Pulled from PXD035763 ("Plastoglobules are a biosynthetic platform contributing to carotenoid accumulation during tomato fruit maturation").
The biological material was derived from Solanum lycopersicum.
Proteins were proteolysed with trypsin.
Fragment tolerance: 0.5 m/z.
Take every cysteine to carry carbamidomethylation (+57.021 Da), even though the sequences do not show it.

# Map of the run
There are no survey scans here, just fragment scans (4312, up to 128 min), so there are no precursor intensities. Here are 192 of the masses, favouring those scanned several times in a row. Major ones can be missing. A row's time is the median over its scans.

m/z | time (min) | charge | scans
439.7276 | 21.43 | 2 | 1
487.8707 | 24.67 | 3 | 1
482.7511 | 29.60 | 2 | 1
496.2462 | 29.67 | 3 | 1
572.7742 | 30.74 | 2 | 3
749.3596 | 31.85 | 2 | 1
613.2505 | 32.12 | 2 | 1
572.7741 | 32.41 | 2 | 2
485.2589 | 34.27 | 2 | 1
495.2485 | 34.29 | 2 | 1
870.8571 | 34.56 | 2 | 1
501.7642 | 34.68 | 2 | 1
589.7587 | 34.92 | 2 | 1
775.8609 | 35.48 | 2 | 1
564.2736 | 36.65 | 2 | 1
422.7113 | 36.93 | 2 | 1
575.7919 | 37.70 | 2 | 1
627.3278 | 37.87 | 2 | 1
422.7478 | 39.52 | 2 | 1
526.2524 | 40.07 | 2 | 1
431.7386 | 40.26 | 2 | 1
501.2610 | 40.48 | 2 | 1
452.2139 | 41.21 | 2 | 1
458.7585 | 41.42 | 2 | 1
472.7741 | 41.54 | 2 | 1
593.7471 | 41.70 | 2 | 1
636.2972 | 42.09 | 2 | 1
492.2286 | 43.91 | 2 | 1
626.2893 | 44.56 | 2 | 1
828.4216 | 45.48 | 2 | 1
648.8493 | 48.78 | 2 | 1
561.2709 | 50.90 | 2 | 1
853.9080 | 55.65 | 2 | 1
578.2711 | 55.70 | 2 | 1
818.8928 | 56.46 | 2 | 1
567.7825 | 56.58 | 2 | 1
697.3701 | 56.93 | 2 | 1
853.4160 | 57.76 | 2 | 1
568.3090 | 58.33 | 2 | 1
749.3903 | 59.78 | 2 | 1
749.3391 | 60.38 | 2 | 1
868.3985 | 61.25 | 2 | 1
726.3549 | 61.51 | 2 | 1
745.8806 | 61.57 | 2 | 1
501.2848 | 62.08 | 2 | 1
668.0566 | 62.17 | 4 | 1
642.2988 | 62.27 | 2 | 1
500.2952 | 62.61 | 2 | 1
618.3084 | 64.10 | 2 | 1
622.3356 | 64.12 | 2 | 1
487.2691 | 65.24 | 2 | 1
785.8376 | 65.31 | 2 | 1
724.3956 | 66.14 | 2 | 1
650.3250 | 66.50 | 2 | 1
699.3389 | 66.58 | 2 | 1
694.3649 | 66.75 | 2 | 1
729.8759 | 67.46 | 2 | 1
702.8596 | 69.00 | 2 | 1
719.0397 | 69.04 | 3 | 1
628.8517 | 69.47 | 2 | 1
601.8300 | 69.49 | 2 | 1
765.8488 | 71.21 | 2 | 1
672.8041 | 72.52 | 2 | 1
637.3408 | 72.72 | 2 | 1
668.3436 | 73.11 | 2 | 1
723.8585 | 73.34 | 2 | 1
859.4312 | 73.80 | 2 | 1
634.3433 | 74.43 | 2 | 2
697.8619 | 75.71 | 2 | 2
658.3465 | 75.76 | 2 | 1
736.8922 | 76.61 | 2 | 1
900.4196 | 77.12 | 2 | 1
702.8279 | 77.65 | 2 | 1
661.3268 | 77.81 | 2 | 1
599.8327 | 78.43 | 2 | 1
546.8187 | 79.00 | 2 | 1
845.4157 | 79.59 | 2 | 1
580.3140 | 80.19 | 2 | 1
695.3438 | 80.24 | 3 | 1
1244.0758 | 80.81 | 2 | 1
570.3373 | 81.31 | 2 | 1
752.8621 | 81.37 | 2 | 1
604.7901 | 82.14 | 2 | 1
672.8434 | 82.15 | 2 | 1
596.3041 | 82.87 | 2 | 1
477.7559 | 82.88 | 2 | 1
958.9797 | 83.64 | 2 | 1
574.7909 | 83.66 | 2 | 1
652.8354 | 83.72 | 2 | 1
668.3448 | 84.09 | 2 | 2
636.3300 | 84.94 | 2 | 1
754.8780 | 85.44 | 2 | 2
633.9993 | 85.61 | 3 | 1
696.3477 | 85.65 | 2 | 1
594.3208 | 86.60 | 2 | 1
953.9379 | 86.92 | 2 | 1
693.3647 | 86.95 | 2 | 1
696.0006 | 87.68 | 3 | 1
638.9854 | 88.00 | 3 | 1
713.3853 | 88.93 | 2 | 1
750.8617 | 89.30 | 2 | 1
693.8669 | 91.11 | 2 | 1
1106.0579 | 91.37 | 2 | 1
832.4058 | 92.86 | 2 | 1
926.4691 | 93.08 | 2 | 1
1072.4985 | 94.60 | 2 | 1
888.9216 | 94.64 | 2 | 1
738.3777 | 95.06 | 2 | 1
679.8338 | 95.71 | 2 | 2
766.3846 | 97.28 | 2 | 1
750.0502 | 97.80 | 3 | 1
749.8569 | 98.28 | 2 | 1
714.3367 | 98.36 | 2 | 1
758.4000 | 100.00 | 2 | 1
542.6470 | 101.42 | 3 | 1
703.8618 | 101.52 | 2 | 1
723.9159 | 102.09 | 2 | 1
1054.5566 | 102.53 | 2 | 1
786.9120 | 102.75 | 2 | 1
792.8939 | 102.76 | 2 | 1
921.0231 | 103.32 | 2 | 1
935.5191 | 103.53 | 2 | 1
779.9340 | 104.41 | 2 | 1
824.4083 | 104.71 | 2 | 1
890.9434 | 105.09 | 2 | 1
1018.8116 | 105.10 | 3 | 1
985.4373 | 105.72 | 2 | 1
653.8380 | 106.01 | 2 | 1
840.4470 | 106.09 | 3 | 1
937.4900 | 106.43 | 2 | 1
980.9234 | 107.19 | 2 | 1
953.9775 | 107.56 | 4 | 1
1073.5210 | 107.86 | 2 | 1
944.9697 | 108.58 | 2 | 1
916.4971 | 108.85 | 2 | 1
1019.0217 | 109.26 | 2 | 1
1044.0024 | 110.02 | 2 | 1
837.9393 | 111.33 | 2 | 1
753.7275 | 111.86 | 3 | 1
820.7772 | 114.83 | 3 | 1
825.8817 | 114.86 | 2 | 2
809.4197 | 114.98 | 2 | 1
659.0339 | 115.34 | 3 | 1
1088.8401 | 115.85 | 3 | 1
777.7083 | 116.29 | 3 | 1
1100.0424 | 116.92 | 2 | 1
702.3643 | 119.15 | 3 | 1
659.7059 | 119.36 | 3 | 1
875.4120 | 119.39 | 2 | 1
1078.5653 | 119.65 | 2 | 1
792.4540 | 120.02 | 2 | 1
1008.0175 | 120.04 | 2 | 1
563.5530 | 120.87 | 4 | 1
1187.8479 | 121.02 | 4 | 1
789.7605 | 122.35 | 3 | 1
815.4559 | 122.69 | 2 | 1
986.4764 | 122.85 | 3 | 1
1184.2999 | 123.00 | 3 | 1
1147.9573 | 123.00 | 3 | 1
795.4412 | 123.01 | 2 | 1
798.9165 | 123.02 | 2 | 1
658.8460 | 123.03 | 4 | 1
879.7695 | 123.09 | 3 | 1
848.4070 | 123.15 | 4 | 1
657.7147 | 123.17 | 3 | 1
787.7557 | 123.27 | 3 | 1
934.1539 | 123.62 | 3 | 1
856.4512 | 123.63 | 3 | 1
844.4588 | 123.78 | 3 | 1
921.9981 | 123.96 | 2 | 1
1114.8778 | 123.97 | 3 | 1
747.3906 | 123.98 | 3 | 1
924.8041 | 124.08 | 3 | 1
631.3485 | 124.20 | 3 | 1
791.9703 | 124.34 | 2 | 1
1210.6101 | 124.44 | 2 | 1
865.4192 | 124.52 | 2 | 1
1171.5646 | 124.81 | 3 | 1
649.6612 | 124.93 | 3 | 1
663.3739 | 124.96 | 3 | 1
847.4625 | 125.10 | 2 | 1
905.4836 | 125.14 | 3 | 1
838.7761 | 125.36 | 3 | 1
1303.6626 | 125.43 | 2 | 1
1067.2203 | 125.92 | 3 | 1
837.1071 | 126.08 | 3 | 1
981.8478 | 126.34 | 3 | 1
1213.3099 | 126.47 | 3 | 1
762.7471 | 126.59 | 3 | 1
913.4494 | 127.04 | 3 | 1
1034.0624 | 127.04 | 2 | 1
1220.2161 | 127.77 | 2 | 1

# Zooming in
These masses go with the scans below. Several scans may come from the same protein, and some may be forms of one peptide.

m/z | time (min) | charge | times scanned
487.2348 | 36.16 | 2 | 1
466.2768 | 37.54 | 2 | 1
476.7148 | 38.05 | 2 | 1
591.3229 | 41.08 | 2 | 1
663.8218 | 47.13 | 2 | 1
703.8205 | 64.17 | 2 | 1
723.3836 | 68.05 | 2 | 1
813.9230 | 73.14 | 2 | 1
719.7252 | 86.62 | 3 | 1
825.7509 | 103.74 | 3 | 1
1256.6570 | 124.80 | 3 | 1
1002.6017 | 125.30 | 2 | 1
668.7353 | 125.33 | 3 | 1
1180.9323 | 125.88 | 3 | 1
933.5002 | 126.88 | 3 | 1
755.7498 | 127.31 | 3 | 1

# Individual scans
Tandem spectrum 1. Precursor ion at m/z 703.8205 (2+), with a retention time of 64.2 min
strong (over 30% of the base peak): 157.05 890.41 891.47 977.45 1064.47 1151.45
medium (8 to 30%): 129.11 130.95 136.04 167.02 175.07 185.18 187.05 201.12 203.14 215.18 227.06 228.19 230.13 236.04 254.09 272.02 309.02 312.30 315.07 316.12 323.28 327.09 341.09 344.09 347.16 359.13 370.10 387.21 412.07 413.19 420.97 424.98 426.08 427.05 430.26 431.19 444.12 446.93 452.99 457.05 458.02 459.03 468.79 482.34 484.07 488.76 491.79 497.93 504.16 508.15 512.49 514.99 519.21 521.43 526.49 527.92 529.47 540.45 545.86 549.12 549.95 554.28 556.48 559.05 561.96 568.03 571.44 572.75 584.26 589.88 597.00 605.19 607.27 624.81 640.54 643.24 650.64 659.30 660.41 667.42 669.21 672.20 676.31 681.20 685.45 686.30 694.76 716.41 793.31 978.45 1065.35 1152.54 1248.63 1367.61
Assignment: SAPSSSPWYGPDR
Est. probability: 99%
Source protein: Chlorophyll a-b binding protein 1B, chloroplastic (CAB1B, P07370)
Fragment annotation: 175.07 y(1); 387.21 y(3); 444.12 y(4); 607.27 y(5); 793.31 y(6); 890.41 y(7); 977.45 y(8); 1064.47 y(9); 1151.45 y(10); 1248.63 y(11); 624.81 y(11)^2; 430.26 b(5); 157.05 y(1)-H2O; 412.07 b(5)-H2O; 228.19 a(3); 694.76 precursor-H2O^2; 136.04 Y immonium; 891.47 y(7) iso1; 978.45 y(8) iso1; 1065.35 y(9) iso1; 1152.54 y(10) iso1

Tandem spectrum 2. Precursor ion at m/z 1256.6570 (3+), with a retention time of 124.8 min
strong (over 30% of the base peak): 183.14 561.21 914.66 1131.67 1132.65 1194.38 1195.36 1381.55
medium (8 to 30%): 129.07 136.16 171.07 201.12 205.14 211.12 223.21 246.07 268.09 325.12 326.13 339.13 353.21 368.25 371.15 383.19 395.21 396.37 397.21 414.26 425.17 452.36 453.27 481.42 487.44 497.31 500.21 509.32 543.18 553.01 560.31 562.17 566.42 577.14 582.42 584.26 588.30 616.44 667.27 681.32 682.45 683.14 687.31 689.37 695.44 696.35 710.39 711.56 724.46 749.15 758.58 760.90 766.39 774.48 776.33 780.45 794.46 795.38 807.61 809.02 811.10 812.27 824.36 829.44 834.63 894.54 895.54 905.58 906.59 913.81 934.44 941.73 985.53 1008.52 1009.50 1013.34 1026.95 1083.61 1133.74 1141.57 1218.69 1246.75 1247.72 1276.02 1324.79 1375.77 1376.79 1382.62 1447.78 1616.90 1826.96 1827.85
Assignment: IAGGPLGEVVDPLYPGGSFDPLGLAEDPEAFAELKVK
Est. probability: 99%
Source protein: Chlorophyll a-b binding protein 1B, chloroplastic (CAB1B, P07370) (or a close relative)
Fragment annotation: 246.07 y(2); 487.44 y(4); 616.44 y(5); 687.31 y(6); 834.63 y(7); 905.58 y(8); 1131.67 y(10); 1246.75 y(11); 1375.77 y(12); 780.45 y(14)^2; 1616.90 y(15); 809.02 y(15)^2; 1194.38 y(23)^2; 1276.02 y(24)^2; 1827.85 y(36)^2; 509.32 b(6); 566.42 b(7); 695.44 b(8); 794.46 b(9); 1008.52 b(11); 1218.69 b(13); 1381.55 b(14); 129.07 y(1)-H2O; 368.25 a(5); 1826.96 y(17) or b(19); 136.16 Y immonium; 795.38 b(9) iso1; 1009.50 b(11) iso1; 1132.65 y(10) iso1; 1376.79 y(12) iso1; 1382.62 b(14) iso1

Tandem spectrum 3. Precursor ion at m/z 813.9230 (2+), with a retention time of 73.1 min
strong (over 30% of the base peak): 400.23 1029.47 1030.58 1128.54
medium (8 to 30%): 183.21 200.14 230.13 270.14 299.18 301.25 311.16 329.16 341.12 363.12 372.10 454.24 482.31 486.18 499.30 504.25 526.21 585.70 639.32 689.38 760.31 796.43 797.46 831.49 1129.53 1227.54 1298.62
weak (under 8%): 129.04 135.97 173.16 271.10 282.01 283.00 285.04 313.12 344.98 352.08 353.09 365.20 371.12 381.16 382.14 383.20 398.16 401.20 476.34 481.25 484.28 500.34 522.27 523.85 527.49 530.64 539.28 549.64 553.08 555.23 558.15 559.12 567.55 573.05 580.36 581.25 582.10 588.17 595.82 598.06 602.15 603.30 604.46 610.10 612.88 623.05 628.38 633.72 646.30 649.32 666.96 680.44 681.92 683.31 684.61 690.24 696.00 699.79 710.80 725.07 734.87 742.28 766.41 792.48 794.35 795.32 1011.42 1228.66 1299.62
Assignment: VTQAVVPTAAYYSEK
Est. probability: 99%
Source protein: Uncharacterized protein (LOC101253428, A0A3Q7F878)
Fragment annotation: 363.12 y(3); 526.21 y(4); 689.38 y(5); 760.31 y(6); 831.49 y(7); 1029.47 y(9); 1128.54 y(10); 1227.54 y(11); 1298.62 y(12); 329.16 b(3); 400.23 b(4); 499.30 b(5); 796.43 b(8); 129.04 y(1)-H2O; 742.28 y(6)-H2O; 1011.42 y(9)-H2O; 183.21 b(2)-H2O; 311.16 b(3)-H2O; 481.25 b(5)-H2O; 482.31 b(5)-NH3; 580.36 b(6)-H2O; 173.16 a(2); 301.25 a(3); 135.97 Y immonium; 401.20 b(4) iso1; 500.34 b(5) iso1; 690.24 y(5) iso1; 1030.58 y(9) iso1; 1129.53 y(10) iso1; 1228.66 y(11) iso1; 1299.62 y(12) iso1

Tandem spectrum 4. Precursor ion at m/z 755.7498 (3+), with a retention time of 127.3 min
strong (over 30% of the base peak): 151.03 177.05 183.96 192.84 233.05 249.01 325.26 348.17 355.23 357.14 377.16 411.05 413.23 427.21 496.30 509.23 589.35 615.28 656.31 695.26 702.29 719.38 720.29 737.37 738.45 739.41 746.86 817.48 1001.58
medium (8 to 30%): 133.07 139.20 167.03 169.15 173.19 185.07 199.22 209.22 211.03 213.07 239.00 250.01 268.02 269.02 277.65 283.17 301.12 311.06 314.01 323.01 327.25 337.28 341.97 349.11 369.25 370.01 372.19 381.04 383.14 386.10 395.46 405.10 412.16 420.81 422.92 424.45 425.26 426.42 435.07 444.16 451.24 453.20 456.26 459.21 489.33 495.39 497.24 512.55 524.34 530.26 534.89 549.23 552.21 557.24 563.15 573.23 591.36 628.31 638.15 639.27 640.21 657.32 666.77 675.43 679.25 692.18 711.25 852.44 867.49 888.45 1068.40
Assignment: VLDNDVPVALDILADILQNSK
Est. probability: 90%
Source protein: Peptidase M16 N-terminal domain-containing protein (A0A3Q7FAU0)
Fragment annotation: 348.17 y(3); 589.35 y(5); 702.29 y(6); 817.48 y(7); 888.45 y(8); 1001.58 y(9); 615.28 y(11)^2; 213.07 b(2); 557.24 b(5); 656.31 b(6); 852.44 b(8); 459.21 y(4)-NH3; 628.31 a(6)

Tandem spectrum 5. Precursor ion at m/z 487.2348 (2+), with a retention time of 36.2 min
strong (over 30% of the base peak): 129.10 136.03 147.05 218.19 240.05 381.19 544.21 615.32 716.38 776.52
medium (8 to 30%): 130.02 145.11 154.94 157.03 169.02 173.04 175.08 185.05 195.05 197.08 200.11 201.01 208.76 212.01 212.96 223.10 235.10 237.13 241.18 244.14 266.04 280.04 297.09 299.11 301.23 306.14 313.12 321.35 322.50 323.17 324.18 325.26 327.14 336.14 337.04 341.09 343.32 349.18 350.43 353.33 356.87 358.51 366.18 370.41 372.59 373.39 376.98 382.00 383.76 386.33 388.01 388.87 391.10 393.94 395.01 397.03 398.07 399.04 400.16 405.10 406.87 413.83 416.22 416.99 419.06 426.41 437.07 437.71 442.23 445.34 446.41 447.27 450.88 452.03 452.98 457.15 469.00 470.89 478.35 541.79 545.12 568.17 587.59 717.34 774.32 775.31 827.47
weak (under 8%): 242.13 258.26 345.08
Assignment: EQTAYYAK
Est. probability: 99%
Source protein: Peptidase M16 N-terminal domain-containing protein (A0A3Q7FAU0)
Fragment annotation: 147.05 y(1); 218.19 y(2); 381.19 y(3); 544.21 y(4); 615.32 y(5); 716.38 y(6); 258.26 b(2); 129.10 y(1)-H2O; 200.11 y(2)-H2O; 240.05 b(2)-H2O; 341.09 b(3)-H2O; 478.35 precursor-H2O^2; 136.03 Y immonium; 382.00 y(3) iso1; 545.12 y(4) iso1; 717.34 y(6) iso1

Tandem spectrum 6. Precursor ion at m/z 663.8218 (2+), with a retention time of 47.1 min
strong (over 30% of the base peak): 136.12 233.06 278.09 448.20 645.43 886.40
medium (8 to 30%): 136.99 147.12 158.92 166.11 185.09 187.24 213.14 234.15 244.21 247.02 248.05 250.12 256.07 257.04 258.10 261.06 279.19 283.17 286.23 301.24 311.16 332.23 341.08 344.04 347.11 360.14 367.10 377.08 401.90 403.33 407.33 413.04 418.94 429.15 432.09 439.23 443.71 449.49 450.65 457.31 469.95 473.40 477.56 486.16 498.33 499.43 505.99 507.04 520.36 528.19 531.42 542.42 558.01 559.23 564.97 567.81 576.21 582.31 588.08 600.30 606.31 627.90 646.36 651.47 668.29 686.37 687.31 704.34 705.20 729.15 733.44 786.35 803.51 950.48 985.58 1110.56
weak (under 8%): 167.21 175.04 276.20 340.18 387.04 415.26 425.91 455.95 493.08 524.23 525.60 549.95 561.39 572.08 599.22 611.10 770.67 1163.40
Assignment: YNVM[Oxidation]VQQTAEK
Est. probability: 99%
Source protein: Uncharacterized protein (LOC101253428, A0A3Q7F878)
Fragment annotation: 147.12 y(1); 276.20 y(2); 347.11 y(3); 448.20 y(4); 576.21 y(5); 704.34 y(6); 803.51 y(7); 950.48 y(8); 582.31 y(10)^2; 278.09 b(2); 377.08 b(3); 524.23 b(4); 258.10 y(2)-H2O; 686.37 y(6)-H2O; 687.31 y(6)-NH3; 786.35 y(7)-NH3; 261.06 b(2)-NH3; 360.14 b(3)-NH3; 1163.40 b(10)-NH3; 250.12 a(2)

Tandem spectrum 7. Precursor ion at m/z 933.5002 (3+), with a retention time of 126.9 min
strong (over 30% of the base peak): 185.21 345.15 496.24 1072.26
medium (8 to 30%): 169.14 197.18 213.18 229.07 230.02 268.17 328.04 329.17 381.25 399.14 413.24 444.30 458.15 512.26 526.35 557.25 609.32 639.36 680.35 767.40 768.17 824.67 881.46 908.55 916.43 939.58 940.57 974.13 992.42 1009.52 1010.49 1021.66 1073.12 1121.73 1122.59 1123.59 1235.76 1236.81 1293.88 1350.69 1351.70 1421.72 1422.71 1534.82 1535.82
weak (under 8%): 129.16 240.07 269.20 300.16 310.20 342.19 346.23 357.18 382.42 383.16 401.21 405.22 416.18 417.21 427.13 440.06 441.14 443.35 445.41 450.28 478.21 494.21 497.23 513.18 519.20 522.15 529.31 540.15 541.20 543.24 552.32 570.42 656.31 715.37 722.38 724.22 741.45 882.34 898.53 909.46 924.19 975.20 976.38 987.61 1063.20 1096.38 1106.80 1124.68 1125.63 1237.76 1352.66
Relative to scan 4, the neutral mass is about 533.25 Da heavier. The peaks in common include scan 4's b(2), b(5) and b(6). Shifted by that mass: that scan's y(3) to 881.46 (y(7) here), y(5) to 1122.59 (y(9) here), y(6) to 1235.76 (y(10) here), y(7) to 1350.69 (y(11) here), y(8) to 1421.72 (y(12) here).
Assignment: VLDNDVPVALDILADILQNSKFEEK
Est. probability: 99%
Source protein: Peptidase M16 N-terminal domain-containing protein (A0A3Q7FAU0)
Fragment annotation: 405.22 y(3); 552.32 y(4); 680.35 y(5); 767.40 y(6); 881.46 y(7); 1009.52 y(8); 1122.59 y(9); 1235.76 y(10); 1350.69 y(11); 1421.72 y(12); 1534.82 y(13); 512.26 y(13)^3; 974.13 y(17)^2; 1072.26 y(19)^2; 1121.73 y(20)^2; 1293.88 y(23)^2; 213.18 b(2); 557.25 b(5); 656.31 b(6); 129.16 y(1)-H2O; 992.42 y(8)-NH3; 310.20 b(3)-H2O; 540.15 b(5)-NH3; 639.36 b(6)-NH3; 185.21 a(2); 300.16 a(3); 529.31 a(5); 824.67 y(14)^2 or y(22)^3; 882.34 y(7) iso1; 1010.49 y(8) iso1; 1123.59 y(9) iso1; 1236.81 y(10) iso1; 1351.70 y(11) iso1; 1422.71 y(12) iso1; 1535.82 y(13) iso1

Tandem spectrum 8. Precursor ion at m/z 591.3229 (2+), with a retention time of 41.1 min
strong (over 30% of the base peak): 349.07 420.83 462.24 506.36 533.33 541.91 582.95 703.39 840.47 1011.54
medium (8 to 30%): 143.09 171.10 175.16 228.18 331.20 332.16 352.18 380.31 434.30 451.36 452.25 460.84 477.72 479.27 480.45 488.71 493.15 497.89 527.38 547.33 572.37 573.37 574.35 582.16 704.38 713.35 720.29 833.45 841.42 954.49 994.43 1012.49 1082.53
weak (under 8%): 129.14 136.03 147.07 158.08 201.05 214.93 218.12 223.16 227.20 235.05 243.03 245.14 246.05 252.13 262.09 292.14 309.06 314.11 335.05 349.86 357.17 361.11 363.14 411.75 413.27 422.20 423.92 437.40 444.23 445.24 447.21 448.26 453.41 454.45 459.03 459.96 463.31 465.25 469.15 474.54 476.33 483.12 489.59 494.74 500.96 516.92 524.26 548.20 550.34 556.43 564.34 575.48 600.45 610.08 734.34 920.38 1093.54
Assignment: HTGPKGAALSSR
Est. probability: 40%
Not ruled out: LGGIHLQEASR via the M+1 peak, probability 20%; other, probability 40%
More than one peptide fits the precursor and some of the fragments.
Source protein: Kinesin-like protein (A0A3Q7EEL9), if the peptide is right
Fragment annotation, assuming the first: 175.16 y(1); 262.09 y(2); 349.07 y(3); 462.24 y(4); 533.33 y(5); 720.29 b(8); 833.45 b(9); 920.38 b(10); 460.84 b(10)^2; 158.08 y(1)-NH3; 245.14 y(2)-NH3; 332.16 y(3)-NH3; 703.39 b(8)-NH3; 493.15 a(5); 331.20 y(3)-H2O or y(7)^2; 582.16 precursor-H2O^2; 463.31 y(4) iso1; 704.38 b(8)-NH3 iso1

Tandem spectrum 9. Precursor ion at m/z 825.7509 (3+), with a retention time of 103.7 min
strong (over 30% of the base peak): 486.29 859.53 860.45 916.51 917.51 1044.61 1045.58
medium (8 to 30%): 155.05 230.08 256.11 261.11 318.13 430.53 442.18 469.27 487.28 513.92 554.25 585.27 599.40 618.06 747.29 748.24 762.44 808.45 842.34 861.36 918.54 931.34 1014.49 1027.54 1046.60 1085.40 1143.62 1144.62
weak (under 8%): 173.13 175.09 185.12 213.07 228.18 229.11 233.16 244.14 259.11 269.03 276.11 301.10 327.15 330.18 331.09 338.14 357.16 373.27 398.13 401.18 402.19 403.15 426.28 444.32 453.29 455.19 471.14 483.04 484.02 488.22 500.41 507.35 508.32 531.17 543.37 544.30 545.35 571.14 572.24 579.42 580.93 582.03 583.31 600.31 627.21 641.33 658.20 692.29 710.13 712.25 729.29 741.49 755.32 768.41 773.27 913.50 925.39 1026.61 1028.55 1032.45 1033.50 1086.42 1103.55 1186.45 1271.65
Assignment: AGDSSAEELATATQVQGPYLPITR
Est. probability: 99%
Source protein: 60S ribosomal protein L13 (LOC101264241, A0A3Q7IM99)
Fragment annotation: 175.09 y(1); 276.11 y(2); 486.29 y(4); 599.40 y(5); 762.44 y(6); 859.53 y(7); 916.51 y(8); 1044.61 y(9); 1143.62 y(10); 1271.65 y(11); 808.45 y(15)^2; 244.14 b(3); 331.09 b(4); 747.29 b(8); 931.34 b(10); 1032.45 b(11); 1103.55 b(12); 259.11 y(2)-NH3; 469.27 y(4)-NH3; 1026.61 y(9)-H2O; 1027.54 y(9)-NH3; 729.29 b(8)-H2O; 842.34 b(9)-H2O; 1014.49 b(11)-H2O; 1085.40 b(12)-H2O; 487.28 y(4) iso1; 917.51 y(8) iso1; 1028.55 y(9)-NH3 iso1; 1045.58 y(9) iso1; 1086.42 b(12)-H2O iso1; 1144.62 y(10) iso1

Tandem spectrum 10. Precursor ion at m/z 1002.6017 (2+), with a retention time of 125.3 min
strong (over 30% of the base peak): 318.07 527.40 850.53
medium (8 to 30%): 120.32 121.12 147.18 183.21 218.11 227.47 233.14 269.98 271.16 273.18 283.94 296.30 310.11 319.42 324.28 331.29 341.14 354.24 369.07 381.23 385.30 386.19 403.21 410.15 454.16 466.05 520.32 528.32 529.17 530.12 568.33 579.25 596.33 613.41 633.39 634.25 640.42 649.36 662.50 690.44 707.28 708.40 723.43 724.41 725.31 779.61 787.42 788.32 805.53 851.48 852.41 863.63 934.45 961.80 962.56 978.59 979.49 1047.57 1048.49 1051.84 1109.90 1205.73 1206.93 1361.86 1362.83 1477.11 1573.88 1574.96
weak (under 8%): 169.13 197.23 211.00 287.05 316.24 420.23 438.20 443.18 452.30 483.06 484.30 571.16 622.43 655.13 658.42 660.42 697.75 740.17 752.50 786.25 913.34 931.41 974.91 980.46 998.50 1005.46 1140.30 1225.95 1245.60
Assignment: LGFIPDGVNLQPILPVLAK
Est. probability: 99%
Source protein: Protein kinase domain-containing protein (LOC101257407, A0A3Q7I9S2)
Fragment annotation: 147.18 y(1); 218.11 y(2); 331.29 y(3); 527.40 y(5); 640.42 y(6); 850.53 y(8); 978.59 y(9); 1205.73 y(11); 1361.86 y(13); 1573.88 y(15); 787.42 y(15)^2; 318.07 b(3); 528.32 b(5); 913.34 b(9); 622.43 y(6)-H2O; 403.21 a(4); 998.50 a(10); 529.17 b(5) iso1; 851.48 y(8) iso1; 1206.93 y(11) iso1; 1362.83 y(13) iso1

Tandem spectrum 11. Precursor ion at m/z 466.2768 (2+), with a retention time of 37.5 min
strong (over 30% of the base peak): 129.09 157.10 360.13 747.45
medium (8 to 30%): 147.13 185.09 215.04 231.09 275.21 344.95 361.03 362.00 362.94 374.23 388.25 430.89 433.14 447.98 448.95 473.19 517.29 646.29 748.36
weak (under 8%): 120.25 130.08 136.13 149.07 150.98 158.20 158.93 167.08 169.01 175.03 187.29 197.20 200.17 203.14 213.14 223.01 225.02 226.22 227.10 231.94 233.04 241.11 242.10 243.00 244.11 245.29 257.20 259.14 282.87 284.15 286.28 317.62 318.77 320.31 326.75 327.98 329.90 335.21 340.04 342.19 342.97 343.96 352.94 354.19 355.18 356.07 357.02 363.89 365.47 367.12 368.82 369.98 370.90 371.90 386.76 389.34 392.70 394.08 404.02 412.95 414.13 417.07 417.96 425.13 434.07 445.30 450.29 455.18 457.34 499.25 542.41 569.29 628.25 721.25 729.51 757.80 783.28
Assignment: AITEEIKK
Est. probability: 99%
Source protein: 5-methyltetrahydropteroyltriglutamate--homocysteine S-methyltransferase (ER69, A0A3Q7ILD3)
Fragment annotation: 147.13 y(1); 275.21 y(2); 388.25 y(3); 517.29 y(4); 646.29 y(5); 747.45 y(6); 374.23 y(6)^2; 430.89 y(7)^2; 185.09 b(2); 129.09 y(1)-H2O; 257.20 y(2)-H2O; 499.25 y(4)-H2O; 167.08 b(2)-H2O; 157.10 a(2); 389.34 y(3) iso1; 748.36 y(6) iso1

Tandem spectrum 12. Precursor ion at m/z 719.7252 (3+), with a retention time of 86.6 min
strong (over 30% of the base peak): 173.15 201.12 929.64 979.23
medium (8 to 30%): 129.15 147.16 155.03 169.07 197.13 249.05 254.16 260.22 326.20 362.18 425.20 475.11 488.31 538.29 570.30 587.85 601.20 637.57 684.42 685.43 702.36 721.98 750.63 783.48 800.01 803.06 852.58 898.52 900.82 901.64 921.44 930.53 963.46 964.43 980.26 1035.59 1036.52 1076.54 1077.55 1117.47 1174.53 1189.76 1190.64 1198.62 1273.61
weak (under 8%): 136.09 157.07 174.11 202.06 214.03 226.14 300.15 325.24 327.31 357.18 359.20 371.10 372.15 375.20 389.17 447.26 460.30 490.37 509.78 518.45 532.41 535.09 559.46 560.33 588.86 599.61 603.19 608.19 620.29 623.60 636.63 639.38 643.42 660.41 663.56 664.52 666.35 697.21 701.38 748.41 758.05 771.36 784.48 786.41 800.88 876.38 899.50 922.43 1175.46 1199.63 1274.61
Assignment: TVVGPVYDKYHDVPVEVLK
Est. probability: 99%
Source protein: Uncharacterized protein (LOC101253428, A0A3Q7F878)
Fragment annotation: 147.16 y(1); 260.22 y(2); 359.20 y(3); 488.31 y(4); 684.42 y(6); 783.48 y(7); 898.52 y(8); 1035.59 y(9); 1198.62 y(10); 803.06 y(13)^2; 852.58 y(14)^2; 601.20 y(15)^3; 929.64 y(16)^2; 979.23 y(17)^2; 201.12 b(2); 300.15 b(3); 357.18 b(4); 129.15 y(1)-H2O; 570.30 y(5)-NH3; 173.15 a(2); 136.09 Y immonium; 685.43 y(6) iso1; 784.48 y(7) iso1; 899.50 y(8) iso1; 1036.52 y(9) iso1; 1199.63 y(10) iso1

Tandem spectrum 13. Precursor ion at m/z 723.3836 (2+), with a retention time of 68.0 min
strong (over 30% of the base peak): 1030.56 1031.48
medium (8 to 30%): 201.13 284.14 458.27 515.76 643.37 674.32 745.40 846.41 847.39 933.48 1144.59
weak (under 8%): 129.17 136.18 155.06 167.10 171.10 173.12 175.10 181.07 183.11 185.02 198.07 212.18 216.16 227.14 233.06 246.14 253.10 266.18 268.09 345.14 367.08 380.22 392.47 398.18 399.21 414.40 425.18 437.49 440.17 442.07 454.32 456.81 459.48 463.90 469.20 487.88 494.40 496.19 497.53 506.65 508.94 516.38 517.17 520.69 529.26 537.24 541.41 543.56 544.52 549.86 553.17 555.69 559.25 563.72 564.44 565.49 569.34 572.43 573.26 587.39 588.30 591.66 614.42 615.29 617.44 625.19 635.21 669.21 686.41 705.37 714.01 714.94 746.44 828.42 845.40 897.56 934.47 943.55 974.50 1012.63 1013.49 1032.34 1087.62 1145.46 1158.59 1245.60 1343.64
Assignment: LSTNPSTASELVAR
Est. probability: 99%
Source protein: Peptidase M16 N-terminal domain-containing protein (A0A3Q7FAU0)
Fragment annotation: 175.10 y(1); 246.14 y(2); 345.14 y(3); 458.27 y(4); 587.39 y(5); 674.32 y(6); 745.40 y(7); 846.41 y(8); 933.48 y(9); 1030.56 y(10); 515.76 y(10)^2; 1144.59 y(11); 1245.60 y(12); 201.13 b(2); 569.34 y(5)-H2O; 828.42 y(8)-H2O; 183.11 b(2)-H2O; 284.14 b(3)-H2O; 398.18 b(4)-H2O; 496.19 b(5)-NH3; 173.12 a(2); 746.44 y(7) iso1; 847.39 y(8) iso1; 934.47 y(9) iso1; 1031.48 y(10) iso1; 1145.46 y(11) iso1

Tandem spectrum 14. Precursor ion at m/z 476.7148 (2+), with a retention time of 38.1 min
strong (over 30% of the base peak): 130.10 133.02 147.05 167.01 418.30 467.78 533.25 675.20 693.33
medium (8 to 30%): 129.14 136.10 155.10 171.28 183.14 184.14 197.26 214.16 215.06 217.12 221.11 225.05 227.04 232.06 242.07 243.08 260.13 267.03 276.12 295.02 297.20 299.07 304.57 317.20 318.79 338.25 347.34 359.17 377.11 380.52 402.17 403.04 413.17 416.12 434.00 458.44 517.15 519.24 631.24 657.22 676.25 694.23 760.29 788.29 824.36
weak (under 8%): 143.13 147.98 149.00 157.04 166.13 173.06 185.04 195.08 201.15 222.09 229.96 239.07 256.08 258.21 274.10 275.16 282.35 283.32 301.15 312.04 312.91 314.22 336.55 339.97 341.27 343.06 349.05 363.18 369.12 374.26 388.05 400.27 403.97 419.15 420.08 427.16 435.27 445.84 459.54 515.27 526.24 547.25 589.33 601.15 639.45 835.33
Assignment: QMCDTGIK
Est. probability: 99%
Source protein: 5-methyltetrahydropteroyltriglutamate--homocysteine S-methyltransferase (ER69, A0A3Q7ILD3)
Fragment annotation: 147.05 y(1); 317.20 y(3); 418.30 y(4); 533.25 y(5); 693.33 y(6); 347.34 y(6)^2; 824.36 y(7); 129.14 y(1)-H2O; 130.10 y(1)-NH3; 400.27 y(4)-H2O; 515.27 y(5)-H2O; 242.07 b(2)-H2O; 243.08 b(2)-NH3; 402.17 b(3)-H2O; 517.15 b(4)-H2O; 675.20 b(6)-H2O; 788.29 b(7)-H2O; 232.06 a(2); 260.13 b(2) or y(2); 467.78 precursor-H2O^2; 419.15 y(4) iso1; 694.23 y(6) iso1

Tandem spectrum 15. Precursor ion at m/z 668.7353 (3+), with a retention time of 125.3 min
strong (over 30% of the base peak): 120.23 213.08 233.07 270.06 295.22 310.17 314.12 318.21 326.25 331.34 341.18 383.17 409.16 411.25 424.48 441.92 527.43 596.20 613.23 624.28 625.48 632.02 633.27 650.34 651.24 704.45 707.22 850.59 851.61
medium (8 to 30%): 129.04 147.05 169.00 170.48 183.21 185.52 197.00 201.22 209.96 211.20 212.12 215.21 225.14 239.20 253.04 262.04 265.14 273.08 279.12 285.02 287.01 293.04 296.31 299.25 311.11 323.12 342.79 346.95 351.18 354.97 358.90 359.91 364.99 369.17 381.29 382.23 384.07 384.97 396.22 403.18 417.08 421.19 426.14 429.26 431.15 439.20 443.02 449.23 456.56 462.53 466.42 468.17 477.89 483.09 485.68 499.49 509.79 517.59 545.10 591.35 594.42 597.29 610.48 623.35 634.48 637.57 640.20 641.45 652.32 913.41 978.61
Same neutral mass as scan 10, at another charge and at about the same time. The peaks in common include that scan's b(3), b(9), y(1), y(3), y(5), y(8) and y(9).
Assignment: LGFIPDGVNLQPILPVLAK
Est. probability: 99%
Source protein: Protein kinase domain-containing protein (LOC101257407, A0A3Q7I9S2)
Fragment annotation: 147.05 y(1); 331.34 y(3); 527.43 y(5); 850.59 y(8); 978.61 y(9); 318.21 b(3); 913.41 b(9); 120.23 F immonium; 851.61 y(8) iso1

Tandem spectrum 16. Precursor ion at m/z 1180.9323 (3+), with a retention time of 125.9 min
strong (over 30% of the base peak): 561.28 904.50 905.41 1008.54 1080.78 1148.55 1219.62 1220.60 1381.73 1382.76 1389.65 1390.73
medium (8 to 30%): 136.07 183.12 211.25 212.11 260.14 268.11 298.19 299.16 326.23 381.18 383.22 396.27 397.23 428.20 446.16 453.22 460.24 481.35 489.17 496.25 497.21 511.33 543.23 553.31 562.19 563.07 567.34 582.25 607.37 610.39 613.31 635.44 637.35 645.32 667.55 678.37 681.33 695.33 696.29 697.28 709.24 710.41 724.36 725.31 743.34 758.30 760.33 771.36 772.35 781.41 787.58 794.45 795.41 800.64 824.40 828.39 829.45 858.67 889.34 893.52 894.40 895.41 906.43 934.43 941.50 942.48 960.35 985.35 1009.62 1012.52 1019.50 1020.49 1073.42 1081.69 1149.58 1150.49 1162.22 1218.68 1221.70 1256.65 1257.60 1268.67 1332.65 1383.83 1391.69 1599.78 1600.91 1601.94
Relative to scan 2, the neutral mass is about 227.17 Da lighter. Recurring here: that scan's b(8), b(9), b(11) and b(14). Shifted by that mass: scan 2's y(4) to 260.14 (y(2) here), y(6) to 460.24 (y(4) here), y(7) to 607.37 (y(5) here), y(8) to 678.37 (y(6) here), y(10) to 904.50 (y(8) here).
Assignment: IAGGPLGEVVDPLYPGGSFDPLGLAEDPEAFAELK
Est. probability: 99%
Source protein: Chlorophyll a-b binding protein 1B, chloroplastic (CAB1B, P07370) (or a close relative)
Fragment annotation: 260.14 y(2); 460.24 y(4); 607.37 y(5); 678.37 y(6); 904.50 y(8); 1019.50 y(9); 1148.55 y(10); 1219.62 y(11); 1332.65 y(12); 1389.65 y(13); 1599.78 y(15); 800.64 y(15)^2; 1080.78 y(21)^2; 1162.22 y(22)^2; 299.16 b(4); 396.27 b(5); 695.33 b(8); 794.45 b(9); 893.52 b(10); 1008.54 b(11); 1381.73 b(14); 481.35 a(6); 1218.68 b(13) or y(23)^2; 136.07 Y immonium; 795.41 b(9) iso1; 894.40 b(10) iso1; 905.41 y(8) iso1; 1009.62 b(11) iso1; 1149.58 y(10) iso1; 1220.60 y(11) iso1; 1382.76 b(14) iso1; 1390.73 y(13) iso1; 1600.91 y(15) iso1

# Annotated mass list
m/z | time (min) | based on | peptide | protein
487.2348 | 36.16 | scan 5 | EQTAYYAK | Peptidase M16 N-terminal domain-containing protein (A0A3Q7FAU0)
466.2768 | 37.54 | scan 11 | AITEEIKK | ER69
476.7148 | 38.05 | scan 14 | QMCDTGIK | ER69
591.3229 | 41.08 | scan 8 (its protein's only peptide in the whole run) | HTGPKGAALSSR (only a guess) | Kinesin-like protein (A0A3Q7EEL9), if the peptide is right (rests on one peptide)
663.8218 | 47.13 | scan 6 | YNVM[Oxidation]VQQTAEK | Uncharacterized protein (A0A3Q7F878)
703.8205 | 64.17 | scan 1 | SAPSSSPWYGPDR | CAB1B
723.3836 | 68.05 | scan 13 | LSTNPSTASELVAR | Peptidase M16 N-terminal domain-containing protein (A0A3Q7FAU0)
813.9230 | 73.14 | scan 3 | VTQAVVPTAAYYSEK | Uncharacterized protein (A0A3Q7F878)
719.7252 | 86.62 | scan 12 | TVVGPVYDKYHDVPVEVLK | Uncharacterized protein (A0A3Q7F878)
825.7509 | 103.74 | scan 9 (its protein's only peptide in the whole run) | AGDSSAEELATATQVQGPYLPITR | 60S ribosomal protein L13 (A0A3Q7IM99) (rests on one peptide)
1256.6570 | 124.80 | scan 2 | IAGGPLGEVVDPLYPGGSFDPLGLAEDPEAFAELKVK | CAB1B (or a close relative)
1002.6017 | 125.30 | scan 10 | LGFIPDGVNLQPILPVLAK | Protein kinase domain-containing protein (A0A3Q7I9S2)
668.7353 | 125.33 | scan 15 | LGFIPDGVNLQPILPVLAK | Protein kinase domain-containing protein (A0A3Q7I9S2)
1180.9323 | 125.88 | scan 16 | IAGGPLGEVVDPLYPGGSFDPLGLAEDPEAFAELK | CAB1B (or a close relative)
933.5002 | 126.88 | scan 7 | VLDNDVPVALDILADILQNSKFEEK | Peptidase M16 N-terminal domain-containing protein (A0A3Q7FAU0)
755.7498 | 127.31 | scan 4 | VLDNDVPVALDILADILQNSK | Peptidase M16 N-terminal domain-containing protein (A0A3Q7FAU0)

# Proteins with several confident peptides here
- Scans 1, 2 and 16: 3 peptides of Chlorophyll a-b binding protein 1B, chloroplastic (CAB1B, P07370). These scans cover residues 42-54 and 176-212 of its 265 residues. 2 of the peptides could also come from a close relative.
- Scans 3, 6 and 12: 3 peptides of Uncharacterized protein (LOC101253428, A0A3Q7F878). These scans cover residues 66-84 and 174-199 of its 227 residues.
- Scans 4, 5, 7 and 13: 4 peptides of Peptidase M16 N-terminal domain-containing protein (A0A3Q7FAU0). These scans cover residues 175-207 and 301-314 of its 393 residues.
- Scans 11 and 14: 2 peptides of 5-methyltetrahydropteroyltriglutamate--homocysteine S-methyltransferase (ER69, A0A3Q7ILD3). These scans cover residues 48-55 and 466-473 of its 765 residues.